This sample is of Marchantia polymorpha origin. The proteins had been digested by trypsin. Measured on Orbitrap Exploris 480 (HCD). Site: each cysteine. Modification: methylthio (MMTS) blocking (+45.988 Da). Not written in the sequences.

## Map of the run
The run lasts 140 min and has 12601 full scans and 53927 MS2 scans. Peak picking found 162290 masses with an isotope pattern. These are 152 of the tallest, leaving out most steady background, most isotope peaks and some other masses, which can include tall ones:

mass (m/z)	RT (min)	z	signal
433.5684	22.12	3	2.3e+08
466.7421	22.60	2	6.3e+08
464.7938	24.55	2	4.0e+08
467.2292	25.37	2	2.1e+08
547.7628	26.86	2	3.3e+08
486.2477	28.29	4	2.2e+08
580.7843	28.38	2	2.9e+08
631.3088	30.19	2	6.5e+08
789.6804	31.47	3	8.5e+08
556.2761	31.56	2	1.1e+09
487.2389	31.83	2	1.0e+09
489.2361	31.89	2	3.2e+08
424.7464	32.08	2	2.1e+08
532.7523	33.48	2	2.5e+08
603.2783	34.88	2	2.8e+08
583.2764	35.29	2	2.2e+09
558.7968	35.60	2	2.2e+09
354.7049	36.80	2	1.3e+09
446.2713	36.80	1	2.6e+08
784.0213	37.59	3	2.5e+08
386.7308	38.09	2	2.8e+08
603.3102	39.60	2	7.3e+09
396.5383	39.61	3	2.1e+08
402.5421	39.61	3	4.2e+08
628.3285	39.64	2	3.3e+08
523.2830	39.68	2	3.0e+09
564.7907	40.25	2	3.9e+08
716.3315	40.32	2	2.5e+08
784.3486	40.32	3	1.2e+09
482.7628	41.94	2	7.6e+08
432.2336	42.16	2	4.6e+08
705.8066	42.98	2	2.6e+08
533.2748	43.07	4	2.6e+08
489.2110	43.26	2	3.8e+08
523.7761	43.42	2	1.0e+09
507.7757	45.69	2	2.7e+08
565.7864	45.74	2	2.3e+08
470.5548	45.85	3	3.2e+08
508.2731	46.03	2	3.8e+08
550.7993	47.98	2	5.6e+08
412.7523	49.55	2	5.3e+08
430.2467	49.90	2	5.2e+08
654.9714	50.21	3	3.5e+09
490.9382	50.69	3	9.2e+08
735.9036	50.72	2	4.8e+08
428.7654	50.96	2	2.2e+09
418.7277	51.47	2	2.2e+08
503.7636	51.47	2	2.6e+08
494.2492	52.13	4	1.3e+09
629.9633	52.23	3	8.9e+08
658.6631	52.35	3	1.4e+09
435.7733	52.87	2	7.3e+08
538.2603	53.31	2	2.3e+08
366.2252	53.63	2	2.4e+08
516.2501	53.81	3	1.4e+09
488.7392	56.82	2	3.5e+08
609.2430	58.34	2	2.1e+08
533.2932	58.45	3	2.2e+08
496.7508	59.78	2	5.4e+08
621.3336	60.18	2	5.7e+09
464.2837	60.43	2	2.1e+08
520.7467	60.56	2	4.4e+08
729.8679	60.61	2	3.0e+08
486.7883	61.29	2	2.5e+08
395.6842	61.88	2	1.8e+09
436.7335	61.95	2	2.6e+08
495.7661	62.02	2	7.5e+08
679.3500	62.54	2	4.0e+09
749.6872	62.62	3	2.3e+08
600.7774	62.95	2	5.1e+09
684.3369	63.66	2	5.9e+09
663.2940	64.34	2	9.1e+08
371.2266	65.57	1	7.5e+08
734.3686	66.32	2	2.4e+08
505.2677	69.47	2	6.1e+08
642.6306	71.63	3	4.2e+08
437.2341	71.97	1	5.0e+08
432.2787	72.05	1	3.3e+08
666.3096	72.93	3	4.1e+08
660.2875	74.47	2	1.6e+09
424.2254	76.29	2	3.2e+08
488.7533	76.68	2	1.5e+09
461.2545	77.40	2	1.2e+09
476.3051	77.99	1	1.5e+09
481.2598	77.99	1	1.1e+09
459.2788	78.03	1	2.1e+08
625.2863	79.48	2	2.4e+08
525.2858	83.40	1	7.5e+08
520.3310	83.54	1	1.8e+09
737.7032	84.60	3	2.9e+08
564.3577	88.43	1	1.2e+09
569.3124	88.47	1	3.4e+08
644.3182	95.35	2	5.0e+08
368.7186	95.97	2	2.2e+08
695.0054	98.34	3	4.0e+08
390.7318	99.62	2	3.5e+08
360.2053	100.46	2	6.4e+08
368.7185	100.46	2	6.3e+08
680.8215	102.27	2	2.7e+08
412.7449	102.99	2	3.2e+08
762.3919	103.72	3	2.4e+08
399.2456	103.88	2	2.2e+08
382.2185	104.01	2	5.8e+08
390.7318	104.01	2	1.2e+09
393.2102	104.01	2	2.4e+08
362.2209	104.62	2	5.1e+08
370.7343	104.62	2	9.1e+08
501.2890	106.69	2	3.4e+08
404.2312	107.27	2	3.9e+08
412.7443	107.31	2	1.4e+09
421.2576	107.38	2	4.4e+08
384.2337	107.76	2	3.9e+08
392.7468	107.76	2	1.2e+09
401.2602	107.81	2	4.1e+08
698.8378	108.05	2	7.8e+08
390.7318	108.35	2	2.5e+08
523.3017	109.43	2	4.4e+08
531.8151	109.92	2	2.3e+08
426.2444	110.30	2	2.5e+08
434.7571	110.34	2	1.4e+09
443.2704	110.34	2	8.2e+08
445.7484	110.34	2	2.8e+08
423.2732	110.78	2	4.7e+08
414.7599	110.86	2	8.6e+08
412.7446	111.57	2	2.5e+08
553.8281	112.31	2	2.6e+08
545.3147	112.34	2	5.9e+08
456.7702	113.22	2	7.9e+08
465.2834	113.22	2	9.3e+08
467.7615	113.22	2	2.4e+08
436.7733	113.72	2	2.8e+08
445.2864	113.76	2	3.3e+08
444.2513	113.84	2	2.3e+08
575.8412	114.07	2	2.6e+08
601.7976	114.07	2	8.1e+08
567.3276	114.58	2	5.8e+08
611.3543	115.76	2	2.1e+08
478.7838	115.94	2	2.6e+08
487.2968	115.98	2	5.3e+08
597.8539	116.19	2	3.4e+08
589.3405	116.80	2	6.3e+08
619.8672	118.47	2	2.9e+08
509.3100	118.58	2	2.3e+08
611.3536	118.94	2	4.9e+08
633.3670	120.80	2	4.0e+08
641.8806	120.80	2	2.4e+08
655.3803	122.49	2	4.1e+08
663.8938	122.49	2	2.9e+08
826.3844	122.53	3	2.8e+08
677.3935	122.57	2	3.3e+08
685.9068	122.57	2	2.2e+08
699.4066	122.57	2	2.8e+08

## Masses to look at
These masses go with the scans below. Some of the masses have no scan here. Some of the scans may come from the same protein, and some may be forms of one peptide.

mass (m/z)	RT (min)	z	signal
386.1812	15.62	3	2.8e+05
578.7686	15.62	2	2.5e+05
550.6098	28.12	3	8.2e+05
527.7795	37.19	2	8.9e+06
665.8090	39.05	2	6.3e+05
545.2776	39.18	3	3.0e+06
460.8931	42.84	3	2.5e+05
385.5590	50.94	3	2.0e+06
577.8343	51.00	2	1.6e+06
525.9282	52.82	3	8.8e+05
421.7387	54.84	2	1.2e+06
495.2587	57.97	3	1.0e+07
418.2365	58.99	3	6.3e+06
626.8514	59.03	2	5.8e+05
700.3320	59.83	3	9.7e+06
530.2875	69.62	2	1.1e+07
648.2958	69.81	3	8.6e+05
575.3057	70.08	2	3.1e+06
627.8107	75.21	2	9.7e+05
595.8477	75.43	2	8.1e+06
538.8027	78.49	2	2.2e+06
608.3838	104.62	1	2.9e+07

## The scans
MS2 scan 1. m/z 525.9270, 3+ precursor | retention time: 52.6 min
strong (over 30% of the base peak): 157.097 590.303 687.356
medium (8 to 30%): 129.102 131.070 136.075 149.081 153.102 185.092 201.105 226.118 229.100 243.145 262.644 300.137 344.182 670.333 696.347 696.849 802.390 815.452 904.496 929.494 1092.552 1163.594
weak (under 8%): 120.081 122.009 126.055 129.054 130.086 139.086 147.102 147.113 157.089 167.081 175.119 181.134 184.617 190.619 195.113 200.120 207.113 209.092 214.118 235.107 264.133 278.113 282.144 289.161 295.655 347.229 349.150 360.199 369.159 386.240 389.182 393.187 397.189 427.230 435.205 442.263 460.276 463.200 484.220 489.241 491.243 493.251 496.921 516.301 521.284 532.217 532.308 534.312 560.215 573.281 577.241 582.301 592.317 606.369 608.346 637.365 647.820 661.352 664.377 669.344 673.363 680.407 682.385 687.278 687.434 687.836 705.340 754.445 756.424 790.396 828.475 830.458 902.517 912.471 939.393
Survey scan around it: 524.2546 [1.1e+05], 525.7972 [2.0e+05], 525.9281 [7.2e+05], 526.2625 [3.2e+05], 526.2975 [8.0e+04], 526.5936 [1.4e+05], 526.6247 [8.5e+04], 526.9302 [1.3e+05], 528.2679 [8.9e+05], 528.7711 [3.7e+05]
Best candidate: SPPMAYNKPPGFNR
Est. probability: 99%
Annotation:
120.081	imm F
136.075	imm Y
157.097	a2
167.081	b2-18
175.119	y1
185.092	b2
195.113	internal PP
201.105	internal PM-28
207.113	internal AY-28
229.100	internal PM
235.107	internal AY
243.145	internal NK
264.133	b3-18
278.113	internal YN
282.144	b3
289.161	y2
295.655	y5^2
300.137	internal PMA
344.182	y6^2
349.150	internal AYN
397.189	internal PPMA
463.200	internal PMAY
484.220	b5
493.251	y4
496.921	y13^3
573.281	y5-17
577.241	internal PMAYN
582.301	y10^2
590.303	y5
647.820	y11^2
670.333	y6-17
687.356	y6
687.836	y12-17^2
696.347	y12^2
696.849	y12^2 M+1
705.340	internal PMAYNK
815.452	y7
912.471	y8-17
929.494	y8
1092.552	y9
1163.594	y10

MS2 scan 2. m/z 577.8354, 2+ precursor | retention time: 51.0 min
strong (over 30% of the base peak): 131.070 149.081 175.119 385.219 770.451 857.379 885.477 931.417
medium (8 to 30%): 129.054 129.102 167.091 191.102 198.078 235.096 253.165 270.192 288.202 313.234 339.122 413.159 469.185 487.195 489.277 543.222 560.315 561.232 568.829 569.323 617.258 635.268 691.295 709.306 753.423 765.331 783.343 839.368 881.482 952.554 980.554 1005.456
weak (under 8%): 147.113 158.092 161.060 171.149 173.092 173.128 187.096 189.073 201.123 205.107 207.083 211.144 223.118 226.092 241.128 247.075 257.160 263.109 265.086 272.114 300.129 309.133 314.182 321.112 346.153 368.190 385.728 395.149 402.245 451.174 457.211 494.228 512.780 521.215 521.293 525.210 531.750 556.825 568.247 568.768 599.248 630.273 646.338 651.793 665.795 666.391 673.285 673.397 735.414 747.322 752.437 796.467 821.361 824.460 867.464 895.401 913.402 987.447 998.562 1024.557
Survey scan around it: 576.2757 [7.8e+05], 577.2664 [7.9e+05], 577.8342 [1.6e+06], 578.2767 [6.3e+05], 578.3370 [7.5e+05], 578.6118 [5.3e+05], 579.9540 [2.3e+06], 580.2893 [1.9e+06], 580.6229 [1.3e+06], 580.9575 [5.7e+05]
Best candidate: LRDPLASAGVR
Est. probability: 99%
Annotation:
158.092	y1-17
175.119	y1
253.165	b2-17
257.160	y2-17
270.192	b2
314.182	y3-17
368.190	b3-17
385.219	b3
385.728	y8^2
402.245	y4
489.277	y5
512.780	y10-17^2
521.293	y10^2
560.315	y6
568.829	p-18^2
569.323	p-17^2
666.391	b6
673.397	y7
735.414	b7-18
752.437	y8-18
753.423	b7
770.451	y8
796.467	a8
824.460	b8
867.464	y9-18
881.482	b9
885.477	y9
952.554	a10
980.554	b10
1024.557	y10-17

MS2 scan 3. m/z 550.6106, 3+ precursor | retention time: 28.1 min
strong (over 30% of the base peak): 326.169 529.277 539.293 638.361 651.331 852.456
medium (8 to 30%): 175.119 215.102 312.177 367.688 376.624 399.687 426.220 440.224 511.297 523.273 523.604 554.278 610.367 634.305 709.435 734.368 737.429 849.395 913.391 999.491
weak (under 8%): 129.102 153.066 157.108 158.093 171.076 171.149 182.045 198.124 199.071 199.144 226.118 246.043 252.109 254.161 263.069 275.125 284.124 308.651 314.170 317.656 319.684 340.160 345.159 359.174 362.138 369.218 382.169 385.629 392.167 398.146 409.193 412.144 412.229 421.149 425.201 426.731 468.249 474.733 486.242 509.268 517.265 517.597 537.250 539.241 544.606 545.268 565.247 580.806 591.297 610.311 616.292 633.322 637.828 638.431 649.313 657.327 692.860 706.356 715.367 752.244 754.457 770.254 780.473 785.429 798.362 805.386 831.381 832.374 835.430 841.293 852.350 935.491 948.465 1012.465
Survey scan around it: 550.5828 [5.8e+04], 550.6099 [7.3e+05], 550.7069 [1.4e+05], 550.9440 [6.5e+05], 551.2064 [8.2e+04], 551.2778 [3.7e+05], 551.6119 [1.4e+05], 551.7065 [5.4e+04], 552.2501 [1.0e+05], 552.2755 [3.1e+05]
Best candidate: RPGEVVVDM[+15.9949]PQNHR
Est. probability: 99%
Annotation:
157.108	y1-18
158.093	y1-17
171.149	internal VV-28
175.119	y1
198.124	internal PQ-28
199.144	internal VV
215.102	internal VD
226.118	internal PQ
252.109	internal NH
254.161	b2
263.069	internal DM[+15.9949]
284.124	internal PGE
312.177	y2
314.170	internal VVD
317.656	y5-17^2
319.684	b6^2
326.169	y5^2
340.160	internal PQN
362.138	internal VDM[+15.9949]
367.688	y6-64^2
369.218	b7^2
399.687	y6^2
409.193	y3-17
412.229	a4
426.220	y3
426.731	b8^2
440.224	b4
511.297	a5
529.277	p-64^3
537.250	y4-17
539.293	b5
544.606	p-18^3
554.278	y4
610.367	a6
634.305	y5-17
638.361	b6
651.331	y5
709.435	a7
734.368	y6-64
737.429	b7
798.362	y6
835.430	b8-17
849.395	y7-64
852.456	b8
913.391	y7
935.491	b9-64
948.465	y8-64
999.491	b9
1012.465	y8

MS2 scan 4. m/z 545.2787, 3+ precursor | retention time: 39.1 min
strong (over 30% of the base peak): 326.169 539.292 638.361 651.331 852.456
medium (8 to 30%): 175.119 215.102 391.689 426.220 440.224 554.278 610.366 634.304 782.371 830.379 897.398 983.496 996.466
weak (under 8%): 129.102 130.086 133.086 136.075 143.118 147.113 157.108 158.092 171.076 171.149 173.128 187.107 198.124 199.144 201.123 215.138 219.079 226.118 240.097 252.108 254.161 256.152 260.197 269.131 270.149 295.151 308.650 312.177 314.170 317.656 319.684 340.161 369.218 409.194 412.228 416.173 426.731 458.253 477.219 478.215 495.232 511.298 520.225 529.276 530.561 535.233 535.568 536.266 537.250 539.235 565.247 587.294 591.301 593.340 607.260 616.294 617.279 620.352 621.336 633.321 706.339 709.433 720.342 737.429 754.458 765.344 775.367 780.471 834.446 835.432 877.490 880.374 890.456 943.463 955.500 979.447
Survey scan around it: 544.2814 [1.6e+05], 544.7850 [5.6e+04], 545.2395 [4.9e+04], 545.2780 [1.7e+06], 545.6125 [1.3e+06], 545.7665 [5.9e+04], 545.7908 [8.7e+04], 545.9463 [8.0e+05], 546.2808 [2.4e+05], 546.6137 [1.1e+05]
Relative to scan 3, this peptide measures about 16.00 Da lighter. The peaks in common include scan 3's b8, b8^2, y1, y2, y3, y4, y5 and y5^2. Moved by the same mass, divided by the ion's charge: that scan's b9 to 983.496, y6 to 782.371, y6^2 to 391.689, y7 to 897.398, y8 to 996.466.
Best candidate: RPGEVVVDMPQNHR
Est. probability: 99%
Annotation:
157.108	y1-18
158.092	y1-17
171.149	internal VV-28
175.119	y1
187.107	internal VD-28
198.124	internal PQ-28
199.144	internal VV
215.102	internal VD
226.118	internal PQ
252.108	internal NH
254.161	b2
269.131	y4-17^2
270.149	b5^2
295.151	y2-17
312.177	y2
314.170	internal VVD
317.656	y5-17^2
319.684	b6^2
326.169	y5^2
340.161	internal PQN
369.218	b7^2
391.689	y6^2
409.194	y3-17
412.228	a4
426.220	y3
426.731	b8^2
440.224	b4
477.219	internal PQNH
511.298	a5
536.266	y4-18
537.250	y4-17
539.292	b5
554.278	y4
610.366	a6
620.352	b6-18
621.336	b6-17
634.304	y5-17
638.361	b6
651.331	y5
709.433	a7
737.429	b7
765.344	y6-17
782.371	y6
834.446	b8-18
835.432	b8-17
852.456	b8
880.374	y7-17
897.398	y7
955.500	a9
979.447	y8-17
983.496	b9
996.466	y8

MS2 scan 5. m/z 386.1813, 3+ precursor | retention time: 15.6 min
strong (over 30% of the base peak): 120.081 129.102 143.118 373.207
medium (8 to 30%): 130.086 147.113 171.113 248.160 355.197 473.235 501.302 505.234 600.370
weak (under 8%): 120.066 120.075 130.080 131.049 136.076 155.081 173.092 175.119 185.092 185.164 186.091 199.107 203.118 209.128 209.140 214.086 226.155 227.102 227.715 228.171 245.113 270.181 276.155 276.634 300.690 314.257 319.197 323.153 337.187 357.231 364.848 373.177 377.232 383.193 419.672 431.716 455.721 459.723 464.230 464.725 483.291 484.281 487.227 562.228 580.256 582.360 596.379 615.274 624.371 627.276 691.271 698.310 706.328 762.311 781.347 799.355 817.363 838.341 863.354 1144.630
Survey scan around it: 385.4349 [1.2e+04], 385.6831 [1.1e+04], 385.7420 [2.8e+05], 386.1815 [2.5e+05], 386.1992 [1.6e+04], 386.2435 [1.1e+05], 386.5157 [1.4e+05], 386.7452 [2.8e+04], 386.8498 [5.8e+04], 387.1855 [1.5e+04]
Best candidate: FM[+15.9949]REEEATK
Est. probability: 99%
Annotation:
120.081	imm F
129.102	y1-18
130.086	y1-17
147.113	y1
248.160	y2
319.197	y3
364.848	p-64^3
419.672	b6^2
431.716	y7^2
473.235	y8-64^2
505.234	y8^2
562.228	internal M[+15.9949]REE
580.256	b4
706.328	y6
838.341	b6

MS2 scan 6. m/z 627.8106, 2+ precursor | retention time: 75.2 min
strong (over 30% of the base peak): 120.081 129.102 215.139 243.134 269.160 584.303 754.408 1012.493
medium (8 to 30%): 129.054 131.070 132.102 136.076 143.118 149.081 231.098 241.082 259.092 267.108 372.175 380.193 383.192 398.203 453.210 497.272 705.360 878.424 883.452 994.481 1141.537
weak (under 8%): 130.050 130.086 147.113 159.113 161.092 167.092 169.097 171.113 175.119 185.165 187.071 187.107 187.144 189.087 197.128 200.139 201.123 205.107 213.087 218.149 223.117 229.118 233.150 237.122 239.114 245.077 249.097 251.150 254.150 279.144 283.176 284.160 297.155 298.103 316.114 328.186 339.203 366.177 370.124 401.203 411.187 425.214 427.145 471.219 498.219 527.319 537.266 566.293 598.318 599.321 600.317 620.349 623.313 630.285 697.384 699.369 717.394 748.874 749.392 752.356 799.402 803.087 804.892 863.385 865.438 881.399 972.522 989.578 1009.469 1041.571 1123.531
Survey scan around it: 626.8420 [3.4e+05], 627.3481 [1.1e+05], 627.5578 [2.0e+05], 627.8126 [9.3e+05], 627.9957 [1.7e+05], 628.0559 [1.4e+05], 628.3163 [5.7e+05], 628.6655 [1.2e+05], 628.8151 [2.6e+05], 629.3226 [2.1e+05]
Best candidate: LEEEGISVEHL
Est. probability: 99%
Annotation:
132.102	y1
143.118	internal GI-28
159.113	internal SV-28
169.097	internal SV-18
171.113	internal GI
187.071	internal EG
187.107	internal SV
201.123	internal IS
215.139	a2
229.118	internal VE
231.098	internal EE-28
239.114	internal EH-28
241.082	internal EE-18
243.134	b2
249.097	internal EH-18
251.150	y2-18
259.092	internal EE
267.108	internal EH
269.160	y2
298.103	internal EEG-18
316.114	internal EEG
366.177	internal VEH
372.175	b3
380.193	y3-18
398.203	y3
453.210	internal SVEH
497.272	y4
566.293	y5-18
584.303	y5
697.384	y6
754.408	y7
865.438	y8-18
883.452	y8
994.481	y9-18
1012.493	y9
1123.531	b10
1141.537	y10

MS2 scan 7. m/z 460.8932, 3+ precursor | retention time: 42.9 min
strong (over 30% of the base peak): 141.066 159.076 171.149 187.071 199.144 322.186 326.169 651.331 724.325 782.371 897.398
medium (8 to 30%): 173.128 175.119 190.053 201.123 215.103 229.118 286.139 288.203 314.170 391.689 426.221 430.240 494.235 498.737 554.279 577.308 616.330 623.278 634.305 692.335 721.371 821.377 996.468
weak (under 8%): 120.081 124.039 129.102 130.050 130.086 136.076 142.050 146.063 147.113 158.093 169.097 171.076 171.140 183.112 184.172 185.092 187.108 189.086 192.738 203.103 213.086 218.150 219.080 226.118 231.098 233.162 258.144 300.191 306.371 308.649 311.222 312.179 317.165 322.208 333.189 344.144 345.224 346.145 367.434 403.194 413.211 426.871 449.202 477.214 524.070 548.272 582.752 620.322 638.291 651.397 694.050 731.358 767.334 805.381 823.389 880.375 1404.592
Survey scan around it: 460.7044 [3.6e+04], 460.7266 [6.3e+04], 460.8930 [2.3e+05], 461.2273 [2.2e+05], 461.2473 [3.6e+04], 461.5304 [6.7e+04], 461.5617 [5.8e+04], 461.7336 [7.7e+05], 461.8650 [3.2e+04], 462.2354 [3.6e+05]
Compared with scan 4, the neutral mass is about 253.16 Da lighter. The peaks in common include scan 4's y3, y4, y5, y5^2, y6, y6^2, y7 and y8. Shifted by that mass: scan 4's b4 to 187.071 (b2 here), b5 to 286.139 (b3 here).
Best candidate: GEVVVDMPQNHR
Est. probability: 99%
Annotation:
158.093	y1-17
159.076	a2
175.119	y1
187.071	b2
258.144	a3
286.139	b3
312.179	y2
314.170	internal VVD
326.169	y5^2
346.145	internal VDM
391.689	y6^2
426.221	y3
449.202	y7^2
498.737	y8^2
548.272	y9^2
554.279	y4
634.305	y5-17
651.331	y5
782.371	y6
880.375	y7-17
897.398	y7
996.468	y8

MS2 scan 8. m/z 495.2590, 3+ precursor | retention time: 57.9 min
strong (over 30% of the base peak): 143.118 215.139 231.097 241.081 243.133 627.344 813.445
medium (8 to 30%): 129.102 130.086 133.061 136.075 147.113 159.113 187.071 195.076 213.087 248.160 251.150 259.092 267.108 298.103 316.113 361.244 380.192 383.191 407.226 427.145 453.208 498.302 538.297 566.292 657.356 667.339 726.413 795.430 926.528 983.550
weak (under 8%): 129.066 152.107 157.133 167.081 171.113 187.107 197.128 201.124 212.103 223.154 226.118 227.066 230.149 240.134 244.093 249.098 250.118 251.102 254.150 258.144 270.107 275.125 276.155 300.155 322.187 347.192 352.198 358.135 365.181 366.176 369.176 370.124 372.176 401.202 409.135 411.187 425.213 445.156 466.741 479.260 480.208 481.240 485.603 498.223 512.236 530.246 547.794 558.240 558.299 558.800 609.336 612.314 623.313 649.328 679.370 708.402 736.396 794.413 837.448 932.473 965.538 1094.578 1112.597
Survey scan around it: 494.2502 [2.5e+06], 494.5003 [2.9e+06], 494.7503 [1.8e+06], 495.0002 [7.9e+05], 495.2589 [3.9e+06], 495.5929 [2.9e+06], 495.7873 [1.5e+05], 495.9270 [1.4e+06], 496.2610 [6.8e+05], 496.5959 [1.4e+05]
Against scan 6, this peptide measures about 229.15 Da heavier. Shared peaks include that scan's b2 and b3. Moved by the same mass: that scan's y1 to 361.244 (y3 here), y2 to 498.302 (y4 here), y3 to 627.344 (y5 here), y4 to 726.413 (y6 here), y5 to 813.445 (y7 here).
Best candidate: LEEEGISVEHLTK
Est. probability: 99%
Annotation:
129.102	y1-18
130.086	y1-17
143.118	internal GI-28
147.113	y1
159.113	internal SV-28
171.113	internal GI
187.071	internal EG
187.107	internal SV
201.124	internal IS
215.139	a2
223.154	internal HL-28
230.149	y2-18
231.097	internal EE-28
240.134	internal GIS-18
241.081	internal EE-18
243.133	b2
248.160	y2
249.098	internal EH-18
251.150	internal HL
258.144	internal GIS
259.092	internal EE
267.108	internal EH
298.103	internal EEG-18
300.155	internal EGI
316.113	internal EEG
352.198	internal HLT
361.244	y3
366.176	internal VEH
372.176	b3
380.192	internal EHL
407.226	y7^2
445.156	internal EEEG
453.208	internal SVEH
479.260	internal VEHL
481.240	internal EHLT
498.302	y4
530.246	a5
547.794	y10-18^2
558.240	b5
609.336	y5-18
612.314	y11-18^2
627.344	y5
708.402	y6-18
726.413	y6
795.430	y7-18
813.445	y7
926.528	y8
965.538	y9-18
983.550	y9
1094.578	y10-18
1112.597	y10
Likely also present: DQNYPGAIAIHHPNVAEK [z=4] - b2 244.093, y2 276.155, y3 347.192, b3 358.135, y6 657.356, y7 794.413

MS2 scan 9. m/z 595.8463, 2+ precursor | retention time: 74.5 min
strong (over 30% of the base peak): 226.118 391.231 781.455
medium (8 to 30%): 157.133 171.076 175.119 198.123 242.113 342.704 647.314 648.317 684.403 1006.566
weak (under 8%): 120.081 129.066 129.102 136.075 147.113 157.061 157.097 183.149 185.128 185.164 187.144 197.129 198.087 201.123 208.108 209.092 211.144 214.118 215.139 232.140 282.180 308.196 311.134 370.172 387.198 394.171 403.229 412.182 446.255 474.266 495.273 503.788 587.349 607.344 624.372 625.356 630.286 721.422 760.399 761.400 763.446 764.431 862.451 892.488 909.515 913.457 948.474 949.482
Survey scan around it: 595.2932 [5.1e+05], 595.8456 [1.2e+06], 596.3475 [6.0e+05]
Best candidate: AIPQPPIALDR
Est. probability: 99%
Annotation:
157.133	a2
175.119	y1
183.149	internal IP-28
185.128	b2
198.123	internal PQ-28
211.144	internal IP
226.118	internal PQ
282.180	b3
308.196	internal PPI
342.704	y6^2
391.231	y7^2
403.229	y3
446.255	y8-18^2
474.266	y4
495.273	y9-17^2
503.788	y9^2
587.349	y5
607.344	internal PPIALD
684.403	y6
763.446	y7-18
764.431	y7-17
781.455	y7
892.488	y8-17
909.515	y8
1006.566	y9

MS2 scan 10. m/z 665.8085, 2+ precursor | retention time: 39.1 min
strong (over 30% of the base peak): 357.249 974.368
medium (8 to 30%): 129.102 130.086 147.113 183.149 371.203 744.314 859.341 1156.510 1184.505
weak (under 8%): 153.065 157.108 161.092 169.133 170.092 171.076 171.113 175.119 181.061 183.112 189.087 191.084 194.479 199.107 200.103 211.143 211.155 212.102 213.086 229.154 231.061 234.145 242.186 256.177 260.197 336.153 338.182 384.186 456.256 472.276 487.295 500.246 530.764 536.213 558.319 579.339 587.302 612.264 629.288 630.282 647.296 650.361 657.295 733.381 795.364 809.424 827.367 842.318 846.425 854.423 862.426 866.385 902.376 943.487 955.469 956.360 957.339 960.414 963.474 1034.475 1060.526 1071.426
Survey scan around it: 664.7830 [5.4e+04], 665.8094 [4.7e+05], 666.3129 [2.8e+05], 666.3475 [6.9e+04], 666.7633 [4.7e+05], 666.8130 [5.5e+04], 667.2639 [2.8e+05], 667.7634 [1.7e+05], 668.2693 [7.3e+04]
Best candidate: RVDEEDDDPLK
Est. probability: 99%
Annotation:
129.102	y1-18
130.086	y1-17
147.113	y1
183.149	internal PL-28
211.143	internal PL
213.086	internal DP
231.061	internal DD
242.186	y2-18
256.177	b2
260.197	y2
357.249	y3
371.203	b3
472.276	y4
500.246	b4
536.213	b9^2
587.302	y5
612.264	b5-17
629.288	b5
657.295	p-17^2
744.314	b6
842.318	b7-17
859.341	b7
956.360	b8-18
957.339	b8-17
960.414	y8
974.368	b8
1071.426	b9
1156.510	a10
1184.505	b10

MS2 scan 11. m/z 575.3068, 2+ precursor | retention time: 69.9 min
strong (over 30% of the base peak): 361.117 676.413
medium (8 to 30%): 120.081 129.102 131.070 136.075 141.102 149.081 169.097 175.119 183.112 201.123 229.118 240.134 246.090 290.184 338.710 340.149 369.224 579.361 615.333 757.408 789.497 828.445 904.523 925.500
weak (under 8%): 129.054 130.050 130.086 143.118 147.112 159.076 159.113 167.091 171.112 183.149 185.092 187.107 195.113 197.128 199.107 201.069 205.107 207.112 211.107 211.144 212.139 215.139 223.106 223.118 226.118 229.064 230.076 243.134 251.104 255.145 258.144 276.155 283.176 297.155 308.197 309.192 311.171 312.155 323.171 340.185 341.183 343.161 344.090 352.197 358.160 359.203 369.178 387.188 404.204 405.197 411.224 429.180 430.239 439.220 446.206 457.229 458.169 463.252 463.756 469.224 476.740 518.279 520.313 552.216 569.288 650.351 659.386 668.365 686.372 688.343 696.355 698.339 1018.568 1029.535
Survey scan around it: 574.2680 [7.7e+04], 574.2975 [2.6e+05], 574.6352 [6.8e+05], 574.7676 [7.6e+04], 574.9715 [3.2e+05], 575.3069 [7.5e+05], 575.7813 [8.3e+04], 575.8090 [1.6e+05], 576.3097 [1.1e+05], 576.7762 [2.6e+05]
Best candidate: MNDLPPLPPR
Est. probability: 99%
Annotation:
175.119	y1
229.064	b2-17
246.090	b2
255.145	y2-17
290.184	y5^2
308.197	internal LPP
338.710	y6^2
343.161	internal NDL
344.090	b3-17
352.197	y3-17
361.117	b3
369.224	y3
579.361	y5
659.386	y6-17
676.413	y6
789.497	y7
904.523	y8
1018.568	y9
Likely also present: EVEVPAATPAAAPLEEK [z=3] - y1 147.112, b2 229.118, y2 276.155, b3 358.160, y3 405.197, b4 457.229, y4 518.279, y5 615.333, y6 686.372, b7 696.355, y7 757.408, y8 828.445, y9 925.500

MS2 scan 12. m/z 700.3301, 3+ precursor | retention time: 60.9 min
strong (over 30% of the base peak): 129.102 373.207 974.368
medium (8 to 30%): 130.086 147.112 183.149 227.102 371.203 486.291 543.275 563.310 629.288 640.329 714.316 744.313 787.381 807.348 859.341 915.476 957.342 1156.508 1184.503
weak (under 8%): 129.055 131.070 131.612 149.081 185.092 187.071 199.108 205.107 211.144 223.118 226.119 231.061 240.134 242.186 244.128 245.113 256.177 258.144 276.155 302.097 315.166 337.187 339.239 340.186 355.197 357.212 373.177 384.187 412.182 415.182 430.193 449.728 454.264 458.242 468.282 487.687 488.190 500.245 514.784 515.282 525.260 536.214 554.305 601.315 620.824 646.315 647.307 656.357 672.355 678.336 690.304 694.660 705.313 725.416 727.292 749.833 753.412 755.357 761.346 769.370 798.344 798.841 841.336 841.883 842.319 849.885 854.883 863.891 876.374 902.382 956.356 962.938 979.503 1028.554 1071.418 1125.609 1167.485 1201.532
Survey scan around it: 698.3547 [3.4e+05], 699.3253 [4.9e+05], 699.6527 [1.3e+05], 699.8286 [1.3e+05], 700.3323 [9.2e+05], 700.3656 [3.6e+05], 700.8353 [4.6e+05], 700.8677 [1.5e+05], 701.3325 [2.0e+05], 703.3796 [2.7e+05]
Against scan 10, the neutral mass is about 768.37 Da heavier. Recurring here: scan 10's b5, b6, b7, b8, b9, b9^2, b10 and y1. Shifted by that mass: that scan's y2 to 1028.554 (y9 here), y3 to 1125.609 (y10 here).
Best candidate: RVDEEDDDPLKDADLPEK
Est. probability: 99%
Annotation:
129.102	y1-18
130.086	y1-17
147.112	y1
183.149	internal PL-28
187.071	internal DA
199.108	internal PE-28
211.144	internal PL
227.102	internal PE
231.061	internal DD
242.186	internal LK
244.128	internal KD
256.177	b2
258.144	y2-18
276.155	y2
302.097	internal DAD
315.166	internal KDA
339.239	internal PLK
340.186	internal LPE
355.197	y3-18
357.212	internal LKD
371.203	b3
373.207	y3
415.182	internal DADL
430.193	internal KDAD
449.728	y8-17^2
454.264	internal DPLK
458.242	y8^2
468.282	y4-18
486.291	y4
487.687	b8^2
488.190	b8^2 M+1
500.245	b4
514.784	y9^2
515.282	y9^2 M+1
536.214	b9^2
554.305	y10-18^2
563.310	y10^2
601.315	y5
620.824	y11^2
629.288	b5
640.329	internal PLKDAD
672.355	y6
678.336	y12^2
694.660	p-17^3
705.313	b12-18^2
714.316	b12^2
727.292	b6-17
744.313	b6
749.833	b13^2
769.370	y7-18
787.381	y7
798.344	b14-18^2
798.841	b14-17^2
807.348	b14^2
841.336	b7-18
842.319	b7-17
854.883	b15-18^2
859.341	b7
863.891	b15^2
915.476	y8
956.356	b8-18
957.342	b8-17
962.938	y17-18^2
974.368	b8
1028.554	y9
1071.418	b9
1125.609	y10
1156.508	a10
1167.485	b10-17
1184.503	b10

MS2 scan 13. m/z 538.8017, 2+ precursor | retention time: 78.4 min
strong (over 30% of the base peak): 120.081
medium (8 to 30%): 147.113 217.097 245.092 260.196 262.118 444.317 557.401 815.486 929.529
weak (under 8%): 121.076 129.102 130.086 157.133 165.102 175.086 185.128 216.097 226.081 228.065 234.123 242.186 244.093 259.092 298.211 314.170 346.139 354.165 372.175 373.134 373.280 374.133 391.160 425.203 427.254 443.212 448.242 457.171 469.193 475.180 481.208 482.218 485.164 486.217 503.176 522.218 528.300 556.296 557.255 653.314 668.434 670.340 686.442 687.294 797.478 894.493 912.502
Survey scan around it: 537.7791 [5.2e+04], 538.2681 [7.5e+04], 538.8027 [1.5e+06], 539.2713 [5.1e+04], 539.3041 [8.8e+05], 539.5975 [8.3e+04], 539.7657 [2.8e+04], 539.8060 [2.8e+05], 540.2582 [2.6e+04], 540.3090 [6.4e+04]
Best candidate: FNEEIAILK
Est. probability: 99%
Annotation:
120.081	imm F
129.102	y1-18
130.086	y1-17
147.113	y1
157.133	internal IA-28
185.128	internal IA
216.097	internal NE-28
226.081	internal NE-18
234.123	a2
242.186	y2-18
244.093	internal NE
245.092	b2-17
259.092	internal EE
260.196	y2
262.118	b2
298.211	internal IAI
314.170	internal EIA
354.165	internal EEI-18
372.175	internal EEI
373.134	internal NEE
373.280	y3
374.133	b3-17
391.160	b3
427.254	internal EIAI
443.212	internal EEIA
444.317	y4
486.217	internal NEEI
503.176	b4-17
557.401	y5
668.434	y6-18
686.442	y6
687.294	b6-17
797.478	y7-18
815.486	y7
912.502	y8-17
929.529	y8

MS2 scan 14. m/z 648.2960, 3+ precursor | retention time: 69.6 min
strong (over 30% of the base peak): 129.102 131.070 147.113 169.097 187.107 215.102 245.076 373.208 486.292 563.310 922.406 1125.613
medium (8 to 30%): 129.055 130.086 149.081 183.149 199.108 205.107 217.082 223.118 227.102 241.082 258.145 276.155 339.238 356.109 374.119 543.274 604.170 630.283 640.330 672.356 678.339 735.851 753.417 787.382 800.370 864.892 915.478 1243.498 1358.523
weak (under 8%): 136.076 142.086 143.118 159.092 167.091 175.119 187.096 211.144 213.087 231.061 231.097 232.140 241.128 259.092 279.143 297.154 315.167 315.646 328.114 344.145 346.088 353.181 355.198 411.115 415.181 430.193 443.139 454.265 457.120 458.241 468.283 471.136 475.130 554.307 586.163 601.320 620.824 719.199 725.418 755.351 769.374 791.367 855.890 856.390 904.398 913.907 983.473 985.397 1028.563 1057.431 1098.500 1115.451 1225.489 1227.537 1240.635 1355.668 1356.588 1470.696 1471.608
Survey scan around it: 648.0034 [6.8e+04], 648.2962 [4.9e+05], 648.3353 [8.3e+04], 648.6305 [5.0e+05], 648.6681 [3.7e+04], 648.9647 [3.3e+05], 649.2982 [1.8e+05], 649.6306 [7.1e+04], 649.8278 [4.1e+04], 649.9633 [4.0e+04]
Against scan 12, this peptide measures about 156.10 Da lighter. The peaks in common include that scan's y7, y8, y8^2, y9, y10, y10^2, y11^2 and y12^2. Shifted by that mass: that scan's b3 to 215.102 (b2 here), b4 to 344.145 (b3 here).
Best candidate: VDEEDDDPLKDADLPEK
Est. probability: 99%
Annotation:
129.102	y1-18
130.086	y1-17
147.113	y1
183.149	internal PL-28
187.107	y3^2
199.108	internal PE-28
211.144	internal PL
213.087	internal DP
215.102	b2
217.082	internal DE-28
227.102	internal PE
231.061	internal DD
231.097	internal EE-28
241.082	internal EE-18
245.076	internal DE
258.145	y2-18
259.092	internal EE
276.155	y2
315.167	internal KDA
328.114	internal DDP
339.238	internal PLK
344.145	b3
346.088	internal DDD
355.198	y3-18
356.109	internal DEE-18
373.208	y3
374.119	internal DEE
415.181	internal DADL
430.193	internal KDAD
443.139	internal DDDP
454.265	internal DPLK
458.241	y8^2
468.283	y4-18
475.130	internal EDDD
486.292	y4
554.307	y10-18^2
563.310	y10^2
601.320	y5
620.824	y11^2
640.330	internal PLKDAD
672.356	y6
678.339	y12^2
735.851	y13^2
769.374	y7-18
787.382	y7
791.367	y14-18^2
800.370	y14^2
855.890	y15-18^2
856.390	y15-18^2 M+1
864.892	y15^2
915.478	y8
922.406	y16^2
1028.563	y9
1125.613	y10
1240.635	y11
1355.668	y12
1470.696	y13

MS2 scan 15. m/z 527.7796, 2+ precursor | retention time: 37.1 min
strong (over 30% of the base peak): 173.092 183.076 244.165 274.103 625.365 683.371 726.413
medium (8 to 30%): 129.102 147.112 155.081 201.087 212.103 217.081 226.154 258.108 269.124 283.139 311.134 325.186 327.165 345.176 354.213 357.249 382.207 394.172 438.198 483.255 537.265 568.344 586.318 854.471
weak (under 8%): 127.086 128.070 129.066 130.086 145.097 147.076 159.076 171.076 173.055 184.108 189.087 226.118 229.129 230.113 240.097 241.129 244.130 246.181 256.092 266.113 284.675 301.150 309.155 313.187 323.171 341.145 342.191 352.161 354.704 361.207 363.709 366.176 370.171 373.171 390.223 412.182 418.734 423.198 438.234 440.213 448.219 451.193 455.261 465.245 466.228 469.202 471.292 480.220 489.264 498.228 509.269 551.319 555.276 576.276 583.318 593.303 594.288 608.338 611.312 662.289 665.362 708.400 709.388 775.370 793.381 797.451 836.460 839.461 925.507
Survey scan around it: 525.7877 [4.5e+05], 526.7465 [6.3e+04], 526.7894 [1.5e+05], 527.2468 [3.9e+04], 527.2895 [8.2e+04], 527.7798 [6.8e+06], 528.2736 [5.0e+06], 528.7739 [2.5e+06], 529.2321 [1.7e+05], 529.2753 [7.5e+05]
Best candidate: EAGATGPNLPK
Est. probability: 99%
Annotation:
127.086	internal GP-28
129.066	internal AG
129.102	y1-18
130.086	y1-17
147.112	y1
155.081	internal GP
159.076	internal TG
173.092	a2
183.076	b2-18
184.108	internal PN-28
201.087	b2
212.103	internal PN
226.154	y2-18
230.113	a3
240.097	b3-18
244.165	y2
258.108	b3
269.124	internal GPN
284.675	y5^2
301.150	internal AGAT
311.134	b4-18
313.187	y6^2
325.186	internal PNL
327.165	internal ATGP
354.704	y7-18^2
357.249	y3
363.709	y7^2
370.171	internal TGPN
382.207	internal GPNL
390.223	y8-18^2
412.182	b5-18
418.734	y9-18^2
469.202	b6-18
471.292	y4
551.319	y5-17
568.344	y5
608.338	y6-17
625.365	y6
708.400	y7-18
709.388	y7-17
726.413	y7
793.381	b9-18
797.451	y8
836.460	y9-18
854.471	y9
925.507	y10
Likely also present: TDGVPPQDVK [z=2] - b2 217.081, y2 246.181, b3 274.103, y3 361.207, b4 373.171, y4 489.264, y5 586.318, y6 683.371, y8 839.461

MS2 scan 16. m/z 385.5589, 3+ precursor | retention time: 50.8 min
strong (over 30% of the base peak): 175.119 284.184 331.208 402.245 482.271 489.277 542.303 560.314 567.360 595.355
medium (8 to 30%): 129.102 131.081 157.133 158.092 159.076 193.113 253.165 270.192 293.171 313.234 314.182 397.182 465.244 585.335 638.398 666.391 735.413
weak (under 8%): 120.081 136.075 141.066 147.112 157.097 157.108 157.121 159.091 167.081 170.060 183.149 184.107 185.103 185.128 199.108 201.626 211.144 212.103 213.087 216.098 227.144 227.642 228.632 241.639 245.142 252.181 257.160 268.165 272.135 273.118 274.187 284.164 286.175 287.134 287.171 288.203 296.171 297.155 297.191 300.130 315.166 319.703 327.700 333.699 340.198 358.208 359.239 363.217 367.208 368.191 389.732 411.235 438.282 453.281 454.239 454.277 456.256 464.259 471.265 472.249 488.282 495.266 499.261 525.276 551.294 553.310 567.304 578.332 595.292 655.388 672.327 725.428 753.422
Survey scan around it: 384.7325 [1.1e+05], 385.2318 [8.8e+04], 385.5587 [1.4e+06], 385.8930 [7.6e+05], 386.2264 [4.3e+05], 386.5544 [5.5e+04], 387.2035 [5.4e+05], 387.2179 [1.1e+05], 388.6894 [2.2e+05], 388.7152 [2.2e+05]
The same neutral mass as scan 2, at another charge and at about the same time. Recurring here: that scan's b2, b6, b7, y1, y4, y5 and y6.
Best candidate: LRDPLASAGVR
Est. probability: 99%
Annotation:
129.102	internal GV-28
131.081	internal AS-28
141.066	internal AS-18
157.097	internal GV
157.108	y1-18
157.133	internal LA-28
158.092	y1-17
159.076	internal AS
175.119	y1
183.149	internal PL-28
184.107	b3-18^2
185.128	internal LA
193.113	b3^2
201.626	y4^2
211.144	internal PL
213.087	internal DP
216.098	internal SAG
241.639	b4^2
245.142	y5^2
252.181	b2-18
253.165	b2-17
257.160	y2-17
270.192	b2
272.135	internal RD
274.187	y2
287.134	internal ASAG
314.182	y3-17
315.166	internal SAGV
331.208	y3
333.699	b6^2
367.208	b3-18
368.191	b3-17
402.245	y4
454.277	a4
464.259	b4-18
465.244	b4-17
471.265	y5-18
472.249	y5-17
482.271	b4
489.277	y5
542.303	y6-18
560.314	y6
567.360	a5
578.332	b5-17
595.355	b5
638.398	a6
655.388	y7-18
666.391	b6
725.428	a7
735.413	b7-18
753.422	b7

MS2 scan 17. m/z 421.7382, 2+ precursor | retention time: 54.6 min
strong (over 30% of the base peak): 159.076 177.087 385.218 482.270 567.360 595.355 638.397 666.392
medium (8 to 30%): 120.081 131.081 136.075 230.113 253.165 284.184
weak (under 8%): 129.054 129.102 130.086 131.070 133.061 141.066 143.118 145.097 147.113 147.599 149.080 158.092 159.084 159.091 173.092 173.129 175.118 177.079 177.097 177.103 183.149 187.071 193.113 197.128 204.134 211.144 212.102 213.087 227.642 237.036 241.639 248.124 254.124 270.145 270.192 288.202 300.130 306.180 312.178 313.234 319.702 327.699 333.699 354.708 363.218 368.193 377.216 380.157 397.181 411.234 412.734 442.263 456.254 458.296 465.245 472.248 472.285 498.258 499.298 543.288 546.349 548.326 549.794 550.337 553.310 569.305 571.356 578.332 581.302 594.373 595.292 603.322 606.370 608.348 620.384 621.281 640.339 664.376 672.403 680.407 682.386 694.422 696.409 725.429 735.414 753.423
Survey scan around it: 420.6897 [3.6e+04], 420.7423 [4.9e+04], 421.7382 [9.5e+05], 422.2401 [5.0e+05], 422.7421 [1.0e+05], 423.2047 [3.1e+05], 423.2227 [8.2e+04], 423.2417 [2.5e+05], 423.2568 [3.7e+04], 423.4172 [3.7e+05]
Against scan 16, this peptide measures about 312.19 Da lighter. Recurring here: that scan's b2, b4, b4^2, b5, b6, b6^2 and b7. Moved by the same mass: scan 16's y5 to 177.087 (y2 here), y6 to 248.124 (y3 here).
Best candidate: LRDPLASA
Est. probability: 99%
Annotation:
159.076	y2-18
177.087	y2
183.149	internal PL-28
211.144	internal PL
213.087	internal DP
230.113	y3-18
241.639	b4^2
248.124	y3
253.165	b2-17
270.192	b2
333.699	b6^2
368.193	b3-17
377.216	b7^2
385.218	b3
412.734	p-18^2
465.245	b4-17
482.270	b4
567.360	a5
578.332	b5-17
595.355	b5
638.397	a6
666.392	b6
725.429	a7
735.414	b7-18
753.423	b7

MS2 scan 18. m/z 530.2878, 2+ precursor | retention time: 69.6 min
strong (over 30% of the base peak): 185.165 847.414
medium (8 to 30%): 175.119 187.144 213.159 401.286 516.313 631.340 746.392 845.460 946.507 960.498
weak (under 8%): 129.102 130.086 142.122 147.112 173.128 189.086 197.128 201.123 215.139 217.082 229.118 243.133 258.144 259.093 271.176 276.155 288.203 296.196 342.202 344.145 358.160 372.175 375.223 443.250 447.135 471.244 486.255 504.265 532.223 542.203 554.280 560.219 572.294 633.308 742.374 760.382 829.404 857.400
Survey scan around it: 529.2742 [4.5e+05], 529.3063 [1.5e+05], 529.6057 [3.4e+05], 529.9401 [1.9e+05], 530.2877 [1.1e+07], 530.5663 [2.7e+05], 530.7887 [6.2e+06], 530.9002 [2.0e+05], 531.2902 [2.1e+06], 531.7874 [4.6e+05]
Best candidate: VISEDDLLR
Est. probability: 99%
Annotation:
173.128	internal IS-28
175.119	y1
185.165	a2
189.086	internal SE-28
201.123	internal IS
213.159	b2
217.082	internal SE
229.118	internal DL
271.176	y2-17
288.203	y2
342.202	internal DLL
344.145	internal DDL
401.286	y3
447.135	internal SEDD
516.313	y4
631.340	y5
742.374	y6-18
760.382	y6
829.404	y7-18
847.414	y7
960.498	y8

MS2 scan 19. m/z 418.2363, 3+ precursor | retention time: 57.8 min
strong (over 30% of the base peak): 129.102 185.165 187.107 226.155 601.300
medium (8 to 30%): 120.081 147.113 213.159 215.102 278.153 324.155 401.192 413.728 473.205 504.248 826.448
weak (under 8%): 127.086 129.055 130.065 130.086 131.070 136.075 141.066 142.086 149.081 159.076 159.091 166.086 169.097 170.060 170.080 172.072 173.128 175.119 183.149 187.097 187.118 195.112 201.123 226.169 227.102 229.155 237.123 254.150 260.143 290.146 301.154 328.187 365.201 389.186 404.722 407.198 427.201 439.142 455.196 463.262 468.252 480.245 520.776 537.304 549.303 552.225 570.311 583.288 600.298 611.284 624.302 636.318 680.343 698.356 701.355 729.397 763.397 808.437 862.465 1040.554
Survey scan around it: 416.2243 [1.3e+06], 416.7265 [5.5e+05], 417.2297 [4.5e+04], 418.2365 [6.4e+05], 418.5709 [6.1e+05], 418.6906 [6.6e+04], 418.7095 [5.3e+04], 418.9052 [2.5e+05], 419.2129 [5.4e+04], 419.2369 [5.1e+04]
Best candidate: LVDVPKPPEMK
Est. probability: 99%
Annotation:
129.102	y1-18
130.086	y1-17
147.113	y1
185.165	a2
187.107	internal VD-28
195.112	internal PP
213.159	b2
215.102	internal VD
226.155	internal PK
227.102	internal PE
260.143	y2-18
278.153	y2
301.154	y5^2
324.155	internal PPE
328.187	b3
365.201	y6^2
389.186	y3-18
404.722	y7-18^2
407.198	y3
413.728	y7^2
455.196	internal PPEM
463.262	y8^2
504.248	y4
520.776	y9^2
549.303	internal PKPPE
570.311	y10^2
583.288	y5-18
601.300	y5
680.343	internal PKPPEM
729.397	y6
808.437	y7-18
826.448	y7

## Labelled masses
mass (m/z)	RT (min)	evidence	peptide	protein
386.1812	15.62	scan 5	FM[+15.9949]REEEATK	Mechanosensitive ion channel MscS domain-containing protein (A0A176W1U8)
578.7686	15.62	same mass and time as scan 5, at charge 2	FM[+15.9949]REEEATK	Mechanosensitive ion channel MscS domain-containing protein (A0A176W1U8)
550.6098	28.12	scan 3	RPGEVVVDM[+15.9949]PQNHR	Mechanosensitive ion channel MscS domain-containing protein (A0A176W1U8)
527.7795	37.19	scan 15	EAGATGPNLPK	Mechanosensitive ion channel MscS domain-containing protein (A0A176W1U8)
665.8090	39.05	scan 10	RVDEEDDDPLK	Mechanosensitive ion channel MscS domain-containing protein (A0A176W1U8)
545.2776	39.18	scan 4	RPGEVVVDMPQNHR	Mechanosensitive ion channel MscS domain-containing protein (A0A176W1U8)
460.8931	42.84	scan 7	GEVVVDMPQNHR	Mechanosensitive ion channel MscS domain-containing protein (A0A176W1U8)
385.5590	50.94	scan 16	LRDPLASAGVR	Mechanosensitive ion channel MscS domain-containing protein (A0A176W1U8)
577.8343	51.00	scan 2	LRDPLASAGVR	Mechanosensitive ion channel MscS domain-containing protein (A0A176W1U8)
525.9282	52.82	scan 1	SPPMAYNKPPGFNR	Mechanosensitive ion channel MscS domain-containing protein (A0A176W1U8)
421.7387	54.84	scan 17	LRDPLASA	Mechanosensitive ion channel MscS domain-containing protein (A0A176W1U8)
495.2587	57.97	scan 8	LEEEGISVEHLTK	Mechanosensitive ion channel MscS domain-containing protein (A0A176W1U8)
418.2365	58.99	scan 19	LVDVPKPPEMK	Mechanosensitive ion channel MscS domain-containing protein (A0A176W1U8)
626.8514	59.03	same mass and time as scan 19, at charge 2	LVDVPKPPEMK	Mechanosensitive ion channel MscS domain-containing protein (A0A176W1U8)
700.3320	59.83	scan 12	RVDEEDDDPLKDADLPEK	Mechanosensitive ion channel MscS domain-containing protein (A0A176W1U8)
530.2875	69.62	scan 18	VISEDDLLR	Mechanosensitive ion channel MscS domain-containing protein (A0A176W1U8)
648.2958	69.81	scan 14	VDEEDDDPLKDADLPEK	Mechanosensitive ion channel MscS domain-containing protein (A0A176W1U8)
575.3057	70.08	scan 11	MNDLPPLPPR	Mechanosensitive ion channel MscS domain-containing protein (A0A176W1U8)
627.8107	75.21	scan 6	LEEEGISVEHL	Mechanosensitive ion channel MscS domain-containing protein (A0A176W1U8)
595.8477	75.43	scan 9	AIPQPPIALDR	Mechanosensitive ion channel MscS domain-containing protein (A0A176W1U8)
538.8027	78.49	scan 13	FNEEIAILK	Mechanosensitive ion channel MscS domain-containing protein (A0A176W1U8)
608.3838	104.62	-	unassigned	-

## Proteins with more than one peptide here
- Scans 1, 2, 3, 4, 5, 6, 7, 8, 9, 10, 11, 12, 13, 14, 15, 16, 17, 18 and 19: 17 peptides of Mechanosensitive ion channel MscS domain-containing protein (AXG93_1774s1370, A0A176W1U8). These scans cover residues 323-347, 377-387, 414-427, 432-442, 470-487, 678-707, 747-759 and 824-841 of its 1121 residues.